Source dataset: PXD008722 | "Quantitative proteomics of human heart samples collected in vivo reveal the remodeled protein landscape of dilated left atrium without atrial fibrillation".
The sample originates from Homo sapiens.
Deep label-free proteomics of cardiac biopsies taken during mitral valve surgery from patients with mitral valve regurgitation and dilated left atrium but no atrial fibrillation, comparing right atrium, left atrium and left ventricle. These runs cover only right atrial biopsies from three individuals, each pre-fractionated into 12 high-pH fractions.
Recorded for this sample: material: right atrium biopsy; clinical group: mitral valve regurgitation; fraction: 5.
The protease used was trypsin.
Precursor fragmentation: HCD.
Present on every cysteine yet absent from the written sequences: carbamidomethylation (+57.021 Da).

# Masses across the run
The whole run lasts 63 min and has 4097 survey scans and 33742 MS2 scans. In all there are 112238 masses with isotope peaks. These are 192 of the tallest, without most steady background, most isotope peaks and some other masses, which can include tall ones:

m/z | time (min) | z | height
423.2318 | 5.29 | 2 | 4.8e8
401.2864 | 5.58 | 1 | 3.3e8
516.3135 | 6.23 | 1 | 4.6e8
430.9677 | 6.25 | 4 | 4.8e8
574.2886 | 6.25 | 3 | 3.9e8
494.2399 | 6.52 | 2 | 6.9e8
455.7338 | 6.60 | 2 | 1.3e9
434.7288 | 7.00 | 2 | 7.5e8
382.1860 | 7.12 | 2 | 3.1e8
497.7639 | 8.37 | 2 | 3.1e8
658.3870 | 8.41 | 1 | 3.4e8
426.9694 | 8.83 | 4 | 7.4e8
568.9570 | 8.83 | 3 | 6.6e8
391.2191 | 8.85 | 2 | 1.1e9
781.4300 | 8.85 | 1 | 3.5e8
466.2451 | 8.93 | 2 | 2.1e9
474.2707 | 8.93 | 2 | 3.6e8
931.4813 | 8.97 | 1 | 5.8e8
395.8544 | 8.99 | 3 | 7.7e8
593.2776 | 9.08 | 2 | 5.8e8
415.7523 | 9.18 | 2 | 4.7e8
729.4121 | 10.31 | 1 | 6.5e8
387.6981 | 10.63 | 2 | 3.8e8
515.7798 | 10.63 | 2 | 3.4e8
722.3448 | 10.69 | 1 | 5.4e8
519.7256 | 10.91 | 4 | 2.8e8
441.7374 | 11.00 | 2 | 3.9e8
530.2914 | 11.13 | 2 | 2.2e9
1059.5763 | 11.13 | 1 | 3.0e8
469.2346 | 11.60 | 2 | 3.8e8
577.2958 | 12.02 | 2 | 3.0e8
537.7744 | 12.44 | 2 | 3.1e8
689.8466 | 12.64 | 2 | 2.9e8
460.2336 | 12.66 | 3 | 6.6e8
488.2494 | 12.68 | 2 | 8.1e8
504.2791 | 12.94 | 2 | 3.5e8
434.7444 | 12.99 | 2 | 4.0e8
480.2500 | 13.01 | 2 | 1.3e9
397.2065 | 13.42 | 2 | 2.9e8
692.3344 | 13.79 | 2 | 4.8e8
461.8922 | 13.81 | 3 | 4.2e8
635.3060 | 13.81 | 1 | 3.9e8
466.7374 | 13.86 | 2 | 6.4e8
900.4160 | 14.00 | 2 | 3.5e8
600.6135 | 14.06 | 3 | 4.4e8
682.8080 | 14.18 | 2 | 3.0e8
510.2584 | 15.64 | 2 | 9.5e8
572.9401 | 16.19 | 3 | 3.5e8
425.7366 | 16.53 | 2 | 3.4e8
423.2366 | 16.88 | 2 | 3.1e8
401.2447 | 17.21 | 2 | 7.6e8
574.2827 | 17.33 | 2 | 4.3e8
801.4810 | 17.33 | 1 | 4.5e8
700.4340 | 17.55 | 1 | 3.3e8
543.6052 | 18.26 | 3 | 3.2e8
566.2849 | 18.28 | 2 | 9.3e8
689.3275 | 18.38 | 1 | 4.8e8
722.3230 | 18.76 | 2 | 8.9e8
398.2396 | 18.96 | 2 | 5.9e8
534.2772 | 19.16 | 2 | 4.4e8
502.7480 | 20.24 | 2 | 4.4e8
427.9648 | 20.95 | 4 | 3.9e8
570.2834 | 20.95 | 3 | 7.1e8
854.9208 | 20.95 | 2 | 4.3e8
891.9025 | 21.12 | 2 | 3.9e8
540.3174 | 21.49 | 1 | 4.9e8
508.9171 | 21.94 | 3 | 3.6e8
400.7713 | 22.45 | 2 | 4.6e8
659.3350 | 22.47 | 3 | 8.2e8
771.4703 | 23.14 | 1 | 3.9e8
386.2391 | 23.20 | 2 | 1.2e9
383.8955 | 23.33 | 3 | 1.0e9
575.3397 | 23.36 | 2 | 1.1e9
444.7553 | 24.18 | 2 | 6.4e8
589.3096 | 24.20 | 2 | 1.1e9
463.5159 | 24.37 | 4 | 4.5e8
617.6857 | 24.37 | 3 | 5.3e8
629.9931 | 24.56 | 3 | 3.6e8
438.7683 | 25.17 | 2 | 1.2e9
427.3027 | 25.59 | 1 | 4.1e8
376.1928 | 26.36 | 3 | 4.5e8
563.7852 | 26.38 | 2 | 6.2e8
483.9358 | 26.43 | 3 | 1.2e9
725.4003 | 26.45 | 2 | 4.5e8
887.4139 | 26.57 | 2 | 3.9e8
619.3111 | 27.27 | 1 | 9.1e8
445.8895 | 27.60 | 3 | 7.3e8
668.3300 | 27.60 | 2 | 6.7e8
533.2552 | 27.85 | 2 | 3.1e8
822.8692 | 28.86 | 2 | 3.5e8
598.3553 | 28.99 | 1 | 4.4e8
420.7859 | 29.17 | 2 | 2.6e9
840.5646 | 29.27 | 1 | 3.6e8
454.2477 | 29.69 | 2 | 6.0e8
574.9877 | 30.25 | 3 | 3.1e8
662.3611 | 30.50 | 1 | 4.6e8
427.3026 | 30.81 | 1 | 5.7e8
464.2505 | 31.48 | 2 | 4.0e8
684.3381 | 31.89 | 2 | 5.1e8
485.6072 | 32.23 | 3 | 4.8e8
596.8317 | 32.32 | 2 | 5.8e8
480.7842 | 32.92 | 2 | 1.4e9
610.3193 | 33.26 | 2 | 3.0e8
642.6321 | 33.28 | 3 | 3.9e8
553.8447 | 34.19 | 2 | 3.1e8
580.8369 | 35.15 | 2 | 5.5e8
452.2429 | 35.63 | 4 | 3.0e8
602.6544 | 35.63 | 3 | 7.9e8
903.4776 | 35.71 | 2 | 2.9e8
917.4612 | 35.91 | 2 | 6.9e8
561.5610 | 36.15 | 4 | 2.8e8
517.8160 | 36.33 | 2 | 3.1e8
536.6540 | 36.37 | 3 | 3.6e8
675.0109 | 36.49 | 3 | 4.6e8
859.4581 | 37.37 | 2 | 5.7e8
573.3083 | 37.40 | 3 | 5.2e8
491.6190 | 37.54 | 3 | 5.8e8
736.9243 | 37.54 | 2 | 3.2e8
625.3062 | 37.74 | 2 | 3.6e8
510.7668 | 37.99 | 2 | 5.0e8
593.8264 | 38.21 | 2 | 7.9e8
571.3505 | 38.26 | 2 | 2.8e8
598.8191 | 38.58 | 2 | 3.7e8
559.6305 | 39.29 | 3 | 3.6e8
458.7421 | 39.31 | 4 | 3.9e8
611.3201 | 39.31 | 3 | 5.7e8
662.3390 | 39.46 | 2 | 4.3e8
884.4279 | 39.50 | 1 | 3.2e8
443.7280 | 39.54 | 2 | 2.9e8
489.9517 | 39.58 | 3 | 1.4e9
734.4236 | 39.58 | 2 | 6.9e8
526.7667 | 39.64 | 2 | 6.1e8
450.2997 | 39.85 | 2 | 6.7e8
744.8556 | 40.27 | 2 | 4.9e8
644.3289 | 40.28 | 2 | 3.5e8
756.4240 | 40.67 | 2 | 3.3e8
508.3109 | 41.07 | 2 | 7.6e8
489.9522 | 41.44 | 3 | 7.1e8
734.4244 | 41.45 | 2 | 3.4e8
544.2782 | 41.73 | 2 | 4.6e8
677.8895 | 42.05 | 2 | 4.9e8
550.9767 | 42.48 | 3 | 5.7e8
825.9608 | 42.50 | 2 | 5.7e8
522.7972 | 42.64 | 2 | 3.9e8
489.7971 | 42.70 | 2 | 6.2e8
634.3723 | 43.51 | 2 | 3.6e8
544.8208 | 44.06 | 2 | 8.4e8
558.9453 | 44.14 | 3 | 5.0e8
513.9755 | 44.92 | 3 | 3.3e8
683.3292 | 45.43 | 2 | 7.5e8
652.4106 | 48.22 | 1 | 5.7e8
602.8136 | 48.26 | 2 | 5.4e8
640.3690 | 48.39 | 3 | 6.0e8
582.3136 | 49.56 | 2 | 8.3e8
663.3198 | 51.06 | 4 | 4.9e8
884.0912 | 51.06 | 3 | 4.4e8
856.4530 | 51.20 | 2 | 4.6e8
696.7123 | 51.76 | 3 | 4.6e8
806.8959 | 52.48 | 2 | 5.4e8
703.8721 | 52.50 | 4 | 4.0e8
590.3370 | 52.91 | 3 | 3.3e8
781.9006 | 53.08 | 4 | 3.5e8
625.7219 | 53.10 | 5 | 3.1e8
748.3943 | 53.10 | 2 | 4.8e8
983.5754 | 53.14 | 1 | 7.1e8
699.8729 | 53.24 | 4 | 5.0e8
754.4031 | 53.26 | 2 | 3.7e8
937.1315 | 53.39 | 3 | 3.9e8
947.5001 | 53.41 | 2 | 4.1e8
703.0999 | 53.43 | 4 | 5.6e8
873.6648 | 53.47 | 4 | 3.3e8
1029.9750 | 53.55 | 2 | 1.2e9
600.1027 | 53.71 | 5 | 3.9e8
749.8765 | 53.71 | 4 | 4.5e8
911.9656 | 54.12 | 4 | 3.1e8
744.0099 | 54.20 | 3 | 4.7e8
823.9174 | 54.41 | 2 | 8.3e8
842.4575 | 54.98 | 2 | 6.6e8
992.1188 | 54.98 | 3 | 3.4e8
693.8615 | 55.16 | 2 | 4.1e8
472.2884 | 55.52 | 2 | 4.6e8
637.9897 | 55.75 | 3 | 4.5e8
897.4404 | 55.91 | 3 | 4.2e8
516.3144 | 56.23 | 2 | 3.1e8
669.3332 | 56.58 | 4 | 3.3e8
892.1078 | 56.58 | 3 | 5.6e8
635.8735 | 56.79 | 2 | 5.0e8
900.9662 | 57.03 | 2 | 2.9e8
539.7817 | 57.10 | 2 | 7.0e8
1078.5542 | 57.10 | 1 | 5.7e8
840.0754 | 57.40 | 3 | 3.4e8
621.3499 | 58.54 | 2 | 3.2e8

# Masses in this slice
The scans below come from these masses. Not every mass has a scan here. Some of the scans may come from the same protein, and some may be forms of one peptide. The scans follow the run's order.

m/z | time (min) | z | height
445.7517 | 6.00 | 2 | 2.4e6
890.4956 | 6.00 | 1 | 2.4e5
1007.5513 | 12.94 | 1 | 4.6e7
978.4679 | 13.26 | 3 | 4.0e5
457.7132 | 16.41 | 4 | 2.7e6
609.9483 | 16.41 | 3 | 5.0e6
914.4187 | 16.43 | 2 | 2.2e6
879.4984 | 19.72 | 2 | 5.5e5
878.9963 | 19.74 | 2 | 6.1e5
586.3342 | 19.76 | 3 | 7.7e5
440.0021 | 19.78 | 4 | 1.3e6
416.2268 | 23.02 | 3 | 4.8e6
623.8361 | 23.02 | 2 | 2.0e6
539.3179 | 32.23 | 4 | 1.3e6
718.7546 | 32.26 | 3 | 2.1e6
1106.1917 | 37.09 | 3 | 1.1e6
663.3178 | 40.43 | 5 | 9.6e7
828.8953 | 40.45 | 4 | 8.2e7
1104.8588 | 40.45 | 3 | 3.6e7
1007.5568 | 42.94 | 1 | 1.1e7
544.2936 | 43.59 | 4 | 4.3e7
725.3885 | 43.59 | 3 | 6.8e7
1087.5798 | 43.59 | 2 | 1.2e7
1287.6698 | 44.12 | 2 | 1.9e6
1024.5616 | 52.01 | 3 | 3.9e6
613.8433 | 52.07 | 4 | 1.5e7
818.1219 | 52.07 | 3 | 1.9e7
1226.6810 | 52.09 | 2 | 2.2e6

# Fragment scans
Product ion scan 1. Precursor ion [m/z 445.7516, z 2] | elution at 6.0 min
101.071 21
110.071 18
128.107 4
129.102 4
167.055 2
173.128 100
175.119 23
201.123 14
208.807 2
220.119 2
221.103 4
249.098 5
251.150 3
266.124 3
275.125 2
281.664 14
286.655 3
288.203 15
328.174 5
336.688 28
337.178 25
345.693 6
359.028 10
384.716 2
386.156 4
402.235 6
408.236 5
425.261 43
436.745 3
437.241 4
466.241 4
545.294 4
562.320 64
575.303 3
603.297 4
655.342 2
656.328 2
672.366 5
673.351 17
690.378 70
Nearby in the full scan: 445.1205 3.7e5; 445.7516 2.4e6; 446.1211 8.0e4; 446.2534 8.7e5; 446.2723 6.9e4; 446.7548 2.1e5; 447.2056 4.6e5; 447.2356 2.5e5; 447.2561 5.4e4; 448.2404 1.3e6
Fragment assignments: y1 = 175.119 | y2 = 288.203 | y3 = 425.261 | y4 = 562.320 | y4^2 = 281.664 | y5 = 690.378 | y5^2 = 345.693 | y6^2 = 402.235 | b2 = 201.123 | b4 = 466.241 | b5 = 603.297 | y3-NH3 = 408.236 | y4-NH3 = 545.294 | y5-NH3 = 673.351 | y5-NH3^2 = 337.178 | a2 = 173.128 | a5 = 575.303 | parent-H2O^2 = 436.745 | parent-NH3^2 = 437.241 | int HL = 251.150 | int QH = 266.124 | int HH = 275.125 | Imm-Q = 101.071 | Imm-H = 110.071
Sequences that fit:
  SIQHHLR | 99%

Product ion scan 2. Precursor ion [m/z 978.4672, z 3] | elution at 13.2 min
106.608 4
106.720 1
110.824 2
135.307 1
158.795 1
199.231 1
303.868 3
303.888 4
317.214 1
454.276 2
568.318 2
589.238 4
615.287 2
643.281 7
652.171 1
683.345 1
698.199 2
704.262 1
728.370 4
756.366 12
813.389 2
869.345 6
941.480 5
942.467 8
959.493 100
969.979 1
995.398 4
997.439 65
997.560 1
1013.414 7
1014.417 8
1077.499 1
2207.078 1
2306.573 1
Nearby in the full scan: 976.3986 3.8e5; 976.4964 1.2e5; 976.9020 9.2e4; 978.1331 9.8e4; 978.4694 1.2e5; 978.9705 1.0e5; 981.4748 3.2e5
Fragment assignments: -
Sequences that fit: no reliable match

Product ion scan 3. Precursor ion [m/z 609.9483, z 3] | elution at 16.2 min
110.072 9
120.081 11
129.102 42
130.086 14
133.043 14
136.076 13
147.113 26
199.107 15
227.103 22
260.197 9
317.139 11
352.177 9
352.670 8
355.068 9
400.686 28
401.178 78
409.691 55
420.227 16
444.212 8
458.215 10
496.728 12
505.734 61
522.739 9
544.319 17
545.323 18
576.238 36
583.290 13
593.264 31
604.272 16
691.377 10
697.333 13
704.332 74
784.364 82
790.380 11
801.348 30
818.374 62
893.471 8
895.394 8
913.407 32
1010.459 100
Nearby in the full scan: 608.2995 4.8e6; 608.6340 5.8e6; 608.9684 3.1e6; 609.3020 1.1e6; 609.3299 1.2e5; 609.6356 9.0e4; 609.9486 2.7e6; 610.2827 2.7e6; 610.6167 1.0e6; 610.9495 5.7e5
Fragment assignments: y1 = 147.113 | y2 = 260.197 | y3 = 420.227 | y4 = 583.290 | y5 = 697.333 | y6 = 784.364 | y7 = 913.407 | y8 = 1010.459 | y8^2 = 505.734 | b2 = 317.139 | b4 = 576.238 | b5 = 704.332 | b5^2 = 352.670 | b6 = 818.374 | b6^2 = 409.691 | b7^2 = 458.215 | b8^2 = 522.739 | y1-H2O = 129.102 | y1-NH3 = 130.086 | y7-H2O = 895.394 | y8-H2O^2 = 496.728 | b6-NH3 = 801.348 | b6-H2O^2 = 400.686 | b6-NH3^2 = 401.178 | a1 = 133.043 | a6 = 790.380 | parent-NH3^3 = 604.272 | int PE-CO = 199.107 | int PE = 227.103 | Imm-Y = 136.076
Sequences that fit:
  CRVCKNPESNYCLK | 99%

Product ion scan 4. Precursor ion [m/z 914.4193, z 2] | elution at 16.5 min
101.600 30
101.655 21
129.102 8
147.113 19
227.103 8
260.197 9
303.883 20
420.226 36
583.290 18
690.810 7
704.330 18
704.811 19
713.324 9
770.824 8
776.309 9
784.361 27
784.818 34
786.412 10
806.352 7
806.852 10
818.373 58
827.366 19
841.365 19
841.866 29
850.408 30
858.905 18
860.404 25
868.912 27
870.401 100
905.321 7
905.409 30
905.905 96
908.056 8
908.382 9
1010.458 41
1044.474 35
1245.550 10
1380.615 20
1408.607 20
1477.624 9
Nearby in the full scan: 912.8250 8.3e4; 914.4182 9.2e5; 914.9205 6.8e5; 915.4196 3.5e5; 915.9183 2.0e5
The same neutral mass as scan 3, in a different charge state and at about the same time. Shared peaks include that scan's b5, b6, y1, y2, y3, y4, y6 and y8.
Fragment assignments: y1 = 147.113 | y2 = 260.197 | y3 = 420.226 | y4 = 583.290 | y6 = 784.361 | y8 = 1010.458 | b5 = 704.330 | b6 = 818.373 | b8 = 1044.474 | b10 = 1245.550 | b11 = 1408.607 | b11^2 = 704.811 | b12^2 = 784.818 | b13^2 = 841.365 | y1-H2O = 129.102 | b12-NH3^2 = 776.309 | a11 = 1380.615 | parent-H2O^2 = 905.409 | parent-NH3^2 = 905.905 | int PE = 227.103 | b13^2 13C = 841.866
Sequences that fit:
  CRVCKNPESNYCLK | 99%

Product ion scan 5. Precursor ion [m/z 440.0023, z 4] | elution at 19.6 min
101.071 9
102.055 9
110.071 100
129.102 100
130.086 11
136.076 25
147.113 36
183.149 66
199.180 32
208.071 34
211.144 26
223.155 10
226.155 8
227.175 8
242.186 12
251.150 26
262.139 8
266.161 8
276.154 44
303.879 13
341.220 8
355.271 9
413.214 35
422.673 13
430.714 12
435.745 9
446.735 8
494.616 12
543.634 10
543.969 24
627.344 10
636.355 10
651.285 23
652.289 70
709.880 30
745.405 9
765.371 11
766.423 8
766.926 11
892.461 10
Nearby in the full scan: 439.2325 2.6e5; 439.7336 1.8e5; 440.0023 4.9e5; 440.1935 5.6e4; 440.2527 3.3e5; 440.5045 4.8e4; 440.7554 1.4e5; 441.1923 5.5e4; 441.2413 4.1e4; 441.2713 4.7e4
Fragment assignments: y2 = 276.154 | y3 = 413.214 | y5 = 627.344 | y7 = 892.461 | y7^2 = 446.735 | y11^2 = 709.880 | y12^2 = 766.423 | y13^3 = 543.634 | b2 = 226.155 | b12^3 = 494.616 | parent-NH3^4 = 435.745 | Imm-Q = 101.071 | Imm-E = 102.055 | Imm-H = 110.071 | Imm-Y = 136.076 | y12^2 13C = 766.926
Sequences that fit:
  KPLYLHLHQTLHKE | 99%

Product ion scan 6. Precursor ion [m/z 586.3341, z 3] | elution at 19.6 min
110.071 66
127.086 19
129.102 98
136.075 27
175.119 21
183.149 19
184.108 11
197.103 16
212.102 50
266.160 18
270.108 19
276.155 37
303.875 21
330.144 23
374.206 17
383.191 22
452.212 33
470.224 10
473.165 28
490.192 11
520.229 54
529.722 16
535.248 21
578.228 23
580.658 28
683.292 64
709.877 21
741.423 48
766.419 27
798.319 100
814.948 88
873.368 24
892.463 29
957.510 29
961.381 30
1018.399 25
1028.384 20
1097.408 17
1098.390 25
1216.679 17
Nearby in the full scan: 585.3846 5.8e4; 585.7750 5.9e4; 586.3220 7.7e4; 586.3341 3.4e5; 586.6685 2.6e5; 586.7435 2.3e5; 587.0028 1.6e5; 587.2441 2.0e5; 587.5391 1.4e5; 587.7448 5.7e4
Same neutral mass as scan 5, at another charge and at about the same time. Recurring here: that scan's y2, y7, y11^2 and y12^2.
Fragment assignments: y2 = 276.155 | y7 = 892.463 | y11^2 = 709.877 | y12^2 = 766.419 | y13^2 = 814.948 | b12^2 = 741.423 | parent-NH3^3 = 580.658 | int PLY = 374.206 | Imm-H = 110.071 | Imm-Y = 136.075
Sequences that fit:
  KPLYLHLHQTLHKE | 90%

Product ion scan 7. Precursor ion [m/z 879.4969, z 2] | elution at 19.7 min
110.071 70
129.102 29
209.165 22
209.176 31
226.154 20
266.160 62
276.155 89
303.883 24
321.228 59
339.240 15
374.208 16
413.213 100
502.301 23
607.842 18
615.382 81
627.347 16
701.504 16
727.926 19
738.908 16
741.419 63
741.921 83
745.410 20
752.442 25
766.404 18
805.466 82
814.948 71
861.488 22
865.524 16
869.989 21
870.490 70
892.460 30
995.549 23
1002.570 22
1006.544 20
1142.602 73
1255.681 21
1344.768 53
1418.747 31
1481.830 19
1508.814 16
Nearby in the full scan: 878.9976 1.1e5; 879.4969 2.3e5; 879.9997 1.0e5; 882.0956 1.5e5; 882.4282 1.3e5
Fragment assignments: y2 = 276.155 | y3 = 413.213 | y5 = 627.347 | y7 = 892.460 | y9 = 1142.602 | y10 = 1255.681 | y11 = 1418.747 | y13^2 = 814.948 | b2 = 226.154 | b3 = 339.240 | b4 = 502.301 | b5 = 615.382 | b6 = 752.442 | b7 = 865.524 | b11 = 1344.768 | b12 = 1481.830 | b12^2 = 741.419 | b13^2 = 805.466 | b3-H2O = 321.228 | parent-H2O^2 = 869.989 | int HK = 266.160 | int PLY = 374.208 | Imm-H = 110.071 | b12^2 13C = 741.921 | parent-H2O^2 13C = 870.490
Sequences that fit:
  KPLYLHLHQTLHKE isolated at M+1 | 99%

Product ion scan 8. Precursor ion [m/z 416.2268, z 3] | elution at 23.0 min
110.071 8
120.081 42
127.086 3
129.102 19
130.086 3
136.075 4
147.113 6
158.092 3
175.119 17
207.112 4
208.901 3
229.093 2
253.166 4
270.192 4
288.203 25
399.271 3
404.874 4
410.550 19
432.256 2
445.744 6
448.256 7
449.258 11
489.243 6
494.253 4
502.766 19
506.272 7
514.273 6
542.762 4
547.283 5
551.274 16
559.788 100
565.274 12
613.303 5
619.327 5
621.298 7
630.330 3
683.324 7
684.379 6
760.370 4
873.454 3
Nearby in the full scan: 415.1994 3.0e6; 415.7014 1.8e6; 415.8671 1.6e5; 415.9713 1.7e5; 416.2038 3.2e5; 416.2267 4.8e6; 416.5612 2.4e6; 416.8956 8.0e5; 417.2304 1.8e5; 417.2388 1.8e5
Fragment assignments: y1 = 175.119 | y2 = 288.203 | y3 = 506.272 | y4 = 621.298 | y6^2 = 445.744 | y7^2 = 502.766 | y8^2 = 559.788 | y1-NH3 = 158.092 | y2-H2O = 270.192 | y3-NH3 = 489.243 | y5-NH3 = 760.370 | y6-NH3 = 873.454 | y7-NH3^2 = 494.253 | y8-NH3^2 = 551.274 | parent-NH3^3 = 410.550 | int NN = 229.093
Sequences that fit:
  KNNLRDW[Dioxidation]LR | 90%

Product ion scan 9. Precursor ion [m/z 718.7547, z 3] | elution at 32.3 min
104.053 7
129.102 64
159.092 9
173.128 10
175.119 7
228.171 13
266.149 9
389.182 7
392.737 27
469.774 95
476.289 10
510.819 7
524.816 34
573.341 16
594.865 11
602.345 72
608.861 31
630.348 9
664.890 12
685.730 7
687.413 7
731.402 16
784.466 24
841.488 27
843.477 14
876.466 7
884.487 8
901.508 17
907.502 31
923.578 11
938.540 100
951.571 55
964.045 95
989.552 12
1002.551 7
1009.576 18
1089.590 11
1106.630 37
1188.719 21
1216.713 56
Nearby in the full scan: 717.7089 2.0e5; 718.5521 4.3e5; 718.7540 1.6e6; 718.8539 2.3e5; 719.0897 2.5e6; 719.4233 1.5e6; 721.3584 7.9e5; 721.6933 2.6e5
Fragment assignments: y1 = 175.119 | y6 = 687.413 | y7 = 784.466 | y7^2 = 392.737 | y8 = 841.488 | y9 = 938.540 | y9^2 = 469.774 | y10 = 1009.576 | y11 = 1106.630 | y12^2 = 602.345 | y17^2 = 843.477 | y18^2 = 907.502 | y19^2 = 964.045 | y20^3 = 685.730 | b2 = 228.171 | b9 = 951.571 | b9^2 = 476.289 | b10^2 = 524.816 | b11^2 = 573.341 | b12 = 1216.713 | b12^2 = 608.861 | a9 = 923.578 | a12 = 1188.719 | int APP = 266.149
Sequences that fit:
  VKLQSRPAAPPAPGPGQLTLR | 99%
Likely also present: DTMSTGLTGAANVAK [z=2] - y8 = 731.402 | y10 = 901.508 | y11 = 1002.551 | y12 = 1089.590

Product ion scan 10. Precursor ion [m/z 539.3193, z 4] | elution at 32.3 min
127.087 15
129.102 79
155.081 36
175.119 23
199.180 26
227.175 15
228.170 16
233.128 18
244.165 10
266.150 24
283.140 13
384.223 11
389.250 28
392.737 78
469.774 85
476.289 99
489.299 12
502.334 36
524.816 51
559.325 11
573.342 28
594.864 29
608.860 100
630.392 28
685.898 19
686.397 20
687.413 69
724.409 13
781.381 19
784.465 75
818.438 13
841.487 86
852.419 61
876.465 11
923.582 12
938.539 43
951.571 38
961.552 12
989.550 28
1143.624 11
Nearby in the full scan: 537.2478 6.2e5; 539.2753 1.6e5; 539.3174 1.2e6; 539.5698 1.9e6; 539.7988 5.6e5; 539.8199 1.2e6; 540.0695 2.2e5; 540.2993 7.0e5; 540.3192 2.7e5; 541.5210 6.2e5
Same neutral mass as scan 9, in a different charge state and at about the same time. The peaks in common include that scan's b12^2, y1, y6, y7, y7^2, y8, y9 and y9^2.
Fragment assignments: y1 = 175.119 | y3 = 389.250 | y4 = 502.334 | y5 = 630.392 | y6 = 687.413 | y7 = 784.465 | y7^2 = 392.737 | y8 = 841.487 | y9 = 938.539 | y9^2 = 469.774 | b2 = 228.170 | b9 = 951.571 | b9^2 = 476.289 | b10^2 = 524.816 | b11^2 = 573.342 | b12^2 = 608.860 | b14^2 = 685.898 | y7-NH3^2 = 384.223 | a9 = 923.582 | int PG-CO = 127.087 | int PG = 155.081 | int APP = 266.150 | int PGQ = 283.140 | b14^2 13C = 686.397
Sequences that fit:
  VKLQSRPAAPPAPGPGQLTLR | 99%

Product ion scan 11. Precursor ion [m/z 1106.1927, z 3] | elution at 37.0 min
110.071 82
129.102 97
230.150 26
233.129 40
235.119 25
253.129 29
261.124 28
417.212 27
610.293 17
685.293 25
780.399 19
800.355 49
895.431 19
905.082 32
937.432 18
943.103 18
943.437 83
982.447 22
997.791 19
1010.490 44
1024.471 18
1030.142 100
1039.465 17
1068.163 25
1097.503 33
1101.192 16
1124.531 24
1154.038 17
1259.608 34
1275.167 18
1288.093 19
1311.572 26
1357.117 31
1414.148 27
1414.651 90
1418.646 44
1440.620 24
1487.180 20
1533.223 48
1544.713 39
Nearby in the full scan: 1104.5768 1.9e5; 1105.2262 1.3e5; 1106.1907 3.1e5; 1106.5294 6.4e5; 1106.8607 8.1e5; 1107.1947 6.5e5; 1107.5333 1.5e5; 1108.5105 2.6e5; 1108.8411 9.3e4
Fragment assignments: y2 = 253.129 | y7 = 800.355 | y9 = 1010.490 | y10 = 1124.531 | y25^2 = 1414.148 | b2 = 230.150 | b20^2 = 1154.038 | y2-H2O = 235.119 | y6-H2O = 685.293 | y8-H2O = 895.431 | y14-NH3 = 1544.713 | y24-NH3^2 = 1357.117 | Imm-H = 110.071
Sequences that fit:
  TKPYPW[Trp->Kynurenin]GDGNHTLFHNSHVNPLPTGYEHP | 30%

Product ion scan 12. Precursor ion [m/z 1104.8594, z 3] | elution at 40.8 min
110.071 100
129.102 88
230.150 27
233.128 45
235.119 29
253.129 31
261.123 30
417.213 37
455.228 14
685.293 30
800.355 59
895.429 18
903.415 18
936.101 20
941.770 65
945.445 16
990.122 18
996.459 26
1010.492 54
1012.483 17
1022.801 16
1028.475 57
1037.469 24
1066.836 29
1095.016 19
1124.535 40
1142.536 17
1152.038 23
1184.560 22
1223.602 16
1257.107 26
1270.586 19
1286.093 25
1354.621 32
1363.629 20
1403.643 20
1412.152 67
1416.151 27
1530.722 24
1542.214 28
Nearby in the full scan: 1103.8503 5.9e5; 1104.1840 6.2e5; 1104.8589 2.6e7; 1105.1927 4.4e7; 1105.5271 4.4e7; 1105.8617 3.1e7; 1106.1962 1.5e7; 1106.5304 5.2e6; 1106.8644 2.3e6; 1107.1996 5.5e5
Fragment assignments: y2 = 253.129 | y7 = 800.355 | y9 = 1010.492 | y10 = 1124.535 | y11 = 1223.602 | y21^2 = 1184.560 | y23^2 = 1270.586 | y24^2 = 1363.629 | y25^2 = 1412.152 | y27^2 = 1542.214 | y27^3 = 1028.475 | b2 = 230.150 | b8 = 945.445 | b12 = 1354.621 | b19^2 = 1095.016 | b20^2 = 1152.038 | b22^2 = 1257.107 | b27^2 = 1530.722 | y2-H2O = 235.119 | y6-H2O = 685.293 | y8-H2O = 895.429 | y25-NH3^2 = 1403.643 | int PY-CO = 233.128 | int PY = 261.123 | Imm-H = 110.071
Sequences that fit:
  TKPYPWGDGNHTLFHNSHVNPLPTGYEHP | 90%

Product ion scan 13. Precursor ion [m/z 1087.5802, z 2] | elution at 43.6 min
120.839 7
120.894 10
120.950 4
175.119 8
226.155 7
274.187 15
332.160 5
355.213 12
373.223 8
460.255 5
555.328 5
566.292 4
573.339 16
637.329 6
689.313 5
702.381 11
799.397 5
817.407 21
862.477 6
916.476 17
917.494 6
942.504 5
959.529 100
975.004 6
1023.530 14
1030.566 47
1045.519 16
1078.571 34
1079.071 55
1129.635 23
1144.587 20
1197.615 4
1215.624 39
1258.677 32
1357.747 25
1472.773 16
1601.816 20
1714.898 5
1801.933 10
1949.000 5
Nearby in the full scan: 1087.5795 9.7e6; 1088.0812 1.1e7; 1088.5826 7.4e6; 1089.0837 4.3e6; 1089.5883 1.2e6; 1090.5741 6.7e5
Fragment assignments: y1 = 175.119 | y2 = 274.187 | y4 = 566.292 | y5 = 637.329 | y7 = 862.477 | y8 = 959.529 | y9 = 1030.566 | y10 = 1129.635 | y11 = 1258.677 | y12 = 1357.747 | y13 = 1472.773 | y14 = 1601.816 | y15 = 1714.898 | y16 = 1801.933 | y17 = 1949.000 | y17^2 = 975.004 | y18^2 = 1023.530 | b2 = 226.155 | b3 = 373.223 | b4 = 460.255 | b5 = 573.339 | b6 = 702.381 | b7 = 817.407 | b8 = 916.476 | b9 = 1045.519 | b10 = 1144.587 | b11 = 1215.624 | y8-NH3 = 942.504 | b3-H2O = 355.213 | b5-H2O = 555.328 | b7-H2O = 799.397 | b11-H2O = 1197.615 | parent-H2O^2 = 1078.571 | parent-NH3^2 = 1079.071 | int PFS = 332.160 | int PFSIED = 689.313
Sequences that fit:
  KPFSIEDVEVAPPKAYEVR | 99%

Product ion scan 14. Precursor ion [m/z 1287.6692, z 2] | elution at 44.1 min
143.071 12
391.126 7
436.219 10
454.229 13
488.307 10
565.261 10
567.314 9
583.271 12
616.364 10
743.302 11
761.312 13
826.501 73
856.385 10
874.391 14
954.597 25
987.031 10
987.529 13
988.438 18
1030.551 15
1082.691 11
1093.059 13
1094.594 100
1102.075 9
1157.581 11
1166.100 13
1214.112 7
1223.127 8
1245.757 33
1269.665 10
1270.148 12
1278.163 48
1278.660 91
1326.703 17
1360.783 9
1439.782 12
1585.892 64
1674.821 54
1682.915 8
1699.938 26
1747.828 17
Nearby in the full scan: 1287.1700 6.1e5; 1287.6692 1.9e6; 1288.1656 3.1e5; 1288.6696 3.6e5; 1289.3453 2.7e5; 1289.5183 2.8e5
Fragment assignments: y4 = 488.307 | y5 = 616.364 | y7 = 826.501 | y8 = 954.597 | y9 = 1082.691 | y10 = 1245.757 | y11 = 1360.783 | y13 = 1585.892 | y14 = 1699.938 | y16^2 = 987.031 | y18^2 = 1102.075 | y20^2 = 1166.100 | b7 = 761.312 | b8 = 874.391 | b9 = 988.438 | b15 = 1747.828 | b21^2 = 1214.112 | y14-NH3 = 1682.915 | y18-H2O^2 = 1093.059 | b5-H2O = 454.229 | b6-H2O = 583.271 | b7-H2O = 743.302 | b8-H2O = 856.385 | parent-H2O^2 = 1278.163 | parent-NH3^2 = 1278.660 | int TEC = 391.126 | int PIQEV = 567.314 | y16^2 13C = 987.529
Sequences that fit:
  ELGATECINPQDYKKPIQEVLK isolated at M+1 | 99%

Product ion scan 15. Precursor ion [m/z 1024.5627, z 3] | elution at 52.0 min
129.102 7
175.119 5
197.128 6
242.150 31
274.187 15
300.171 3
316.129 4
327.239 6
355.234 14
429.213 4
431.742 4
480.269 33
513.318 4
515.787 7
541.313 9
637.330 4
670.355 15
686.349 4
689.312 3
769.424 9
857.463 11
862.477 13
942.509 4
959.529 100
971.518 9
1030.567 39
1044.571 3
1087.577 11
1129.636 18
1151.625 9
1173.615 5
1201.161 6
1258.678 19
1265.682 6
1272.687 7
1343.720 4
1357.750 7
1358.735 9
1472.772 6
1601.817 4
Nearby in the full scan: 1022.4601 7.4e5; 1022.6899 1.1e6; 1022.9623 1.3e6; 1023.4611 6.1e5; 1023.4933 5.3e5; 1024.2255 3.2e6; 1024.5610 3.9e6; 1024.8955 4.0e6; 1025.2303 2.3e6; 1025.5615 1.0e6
Fragment assignments: y1 = 175.119 | y2 = 274.187 | y5 = 637.330 | y7 = 862.477 | y7^2 = 431.742 | y8 = 959.529 | y8^2 = 480.269 | y9 = 1030.567 | y9^2 = 515.787 | y10 = 1129.636 | y11 = 1258.678 | y12 = 1357.750 | y13 = 1472.772 | y14 = 1601.817 | y19^2 = 1087.577 | y20^2 = 1151.625 | y21^2 = 1201.161 | y22^2 = 1265.682 | b3 = 242.150 | b4 = 355.234 | b5 = 541.313 | b6 = 670.355 | b7 = 769.424 | b15^2 = 857.463 | b17^2 = 971.518 | y8-NH3 = 942.509 | a4 = 327.239 | a5 = 513.318 | int LW = 300.171 | int WE = 316.129 | int LWE = 429.213 | int PPKAYE = 686.349 | int PFSIED = 689.312
Sequences that fit:
  AAVLWEVKKPFSIEDVEVAPPKAYEVR isolated at M+1 | 99%

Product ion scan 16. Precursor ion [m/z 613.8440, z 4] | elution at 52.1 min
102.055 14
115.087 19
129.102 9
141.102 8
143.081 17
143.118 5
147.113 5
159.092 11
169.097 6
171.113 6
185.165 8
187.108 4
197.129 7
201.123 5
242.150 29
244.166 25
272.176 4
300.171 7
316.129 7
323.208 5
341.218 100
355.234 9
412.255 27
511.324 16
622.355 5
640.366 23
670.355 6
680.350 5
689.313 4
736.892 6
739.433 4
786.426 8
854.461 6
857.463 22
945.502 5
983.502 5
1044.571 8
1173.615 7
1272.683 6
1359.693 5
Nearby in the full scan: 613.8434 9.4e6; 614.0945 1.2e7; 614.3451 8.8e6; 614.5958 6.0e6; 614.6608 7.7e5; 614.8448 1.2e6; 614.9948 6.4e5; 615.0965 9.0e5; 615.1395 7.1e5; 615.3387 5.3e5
Fragment assignments: y1 = 147.113 | y2 = 244.166 | y3 = 341.218 | y3^2 = 171.113 | y4 = 412.255 | y5 = 511.324 | y6 = 640.366 | y7 = 739.433 | y8 = 854.461 | y9 = 983.502 | b2 = 143.081 | b3 = 242.150 | b4 = 355.234 | b6 = 670.355 | b15^2 = 857.463 | y1-H2O = 129.102 | y3-H2O = 323.208 | y6-H2O = 622.355 | a2 = 115.087 | int AP-CO = 141.102 | int AP = 169.097 | int SI = 201.123 | int LW-CO = 272.176 | int LW = 300.171 | int WE = 316.129 | int PFSIED = 689.313 | Imm-E = 102.055 | Imm-W = 159.092
Sequences that fit:
  AAVLWEVKKPFSIEDVEVAPPK | 99%

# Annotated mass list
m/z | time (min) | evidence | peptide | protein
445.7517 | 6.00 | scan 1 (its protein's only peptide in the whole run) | SIQHHLR | VTA1 (rests on one peptide)
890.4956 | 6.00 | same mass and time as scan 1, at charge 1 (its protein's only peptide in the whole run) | SIQHHLR | VTA1 (rests on one peptide)
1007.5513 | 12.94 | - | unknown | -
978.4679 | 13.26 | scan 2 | unknown | -
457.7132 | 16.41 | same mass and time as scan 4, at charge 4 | CRVCKNPESNYCLK | ADH1B
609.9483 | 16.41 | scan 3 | CRVCKNPESNYCLK | ADH1B
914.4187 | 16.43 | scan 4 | CRVCKNPESNYCLK | ADH1B
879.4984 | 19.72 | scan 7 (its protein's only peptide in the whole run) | KPLYLHLHQTLHKE isolated at M+1 | AIDA (rests on one peptide)
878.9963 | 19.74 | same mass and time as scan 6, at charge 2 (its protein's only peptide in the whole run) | KPLYLHLHQTLHKE | AIDA (rests on one peptide)
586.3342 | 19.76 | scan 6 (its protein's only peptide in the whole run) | KPLYLHLHQTLHKE | AIDA (rests on one peptide)
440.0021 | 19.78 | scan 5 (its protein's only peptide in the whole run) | KPLYLHLHQTLHKE | AIDA (rests on one peptide)
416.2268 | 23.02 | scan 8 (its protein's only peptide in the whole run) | KNNLRDW[Dioxidation]LR | RPL22 (or a close relative) (rests on one peptide)
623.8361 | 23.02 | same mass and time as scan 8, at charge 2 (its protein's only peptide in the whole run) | KNNLRDW[Dioxidation]LR | RPL22 (or a close relative) (rests on one peptide)
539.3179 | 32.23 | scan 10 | VKLQSRPAAPPAPGPGQLTLR | VAT1
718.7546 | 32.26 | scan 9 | VKLQSRPAAPPAPGPGQLTLR | VAT1
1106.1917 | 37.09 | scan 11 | TKPYPW[Trp->Kynurenin]GDGNHTLFHNSHVNPLPTGYEHP (only a guess) | COX6A2, if the peptide is right
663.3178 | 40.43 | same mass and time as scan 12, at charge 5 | TKPYPWGDGNHTLFHNSHVNPLPTGYEHP | COX6A2
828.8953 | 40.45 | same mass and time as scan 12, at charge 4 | TKPYPWGDGNHTLFHNSHVNPLPTGYEHP | COX6A2
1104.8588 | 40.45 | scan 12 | TKPYPWGDGNHTLFHNSHVNPLPTGYEHP | COX6A2
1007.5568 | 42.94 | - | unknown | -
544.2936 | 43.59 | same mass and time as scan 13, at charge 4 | KPFSIEDVEVAPPKAYEVR | ADH1B
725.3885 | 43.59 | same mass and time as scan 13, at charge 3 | KPFSIEDVEVAPPKAYEVR | ADH1B
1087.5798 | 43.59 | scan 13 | KPFSIEDVEVAPPKAYEVR | ADH1B
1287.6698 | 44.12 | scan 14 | ELGATECINPQDYKKPIQEVLK isolated at M+1 | ADH1B (or a close relative)
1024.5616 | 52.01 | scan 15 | AAVLWEVKKPFSIEDVEVAPPKAYEVR isolated at M+1 | ADH1B
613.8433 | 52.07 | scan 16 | AAVLWEVKKPFSIEDVEVAPPK | ADH1B
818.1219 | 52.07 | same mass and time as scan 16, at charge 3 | AAVLWEVKKPFSIEDVEVAPPK | ADH1B
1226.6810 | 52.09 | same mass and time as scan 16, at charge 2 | AAVLWEVKKPFSIEDVEVAPPK | ADH1B

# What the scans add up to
- Scans 3, 4, 13, 14, 15 and 16: 5 peptides of All-trans-retinol dehydrogenase [NAD(+)] ADH1B (ADH1B, P00325). These scans cover residues 12-38, 101-114 and 235-256 of its 375 residues. 1 of the peptides could also come from a close relative.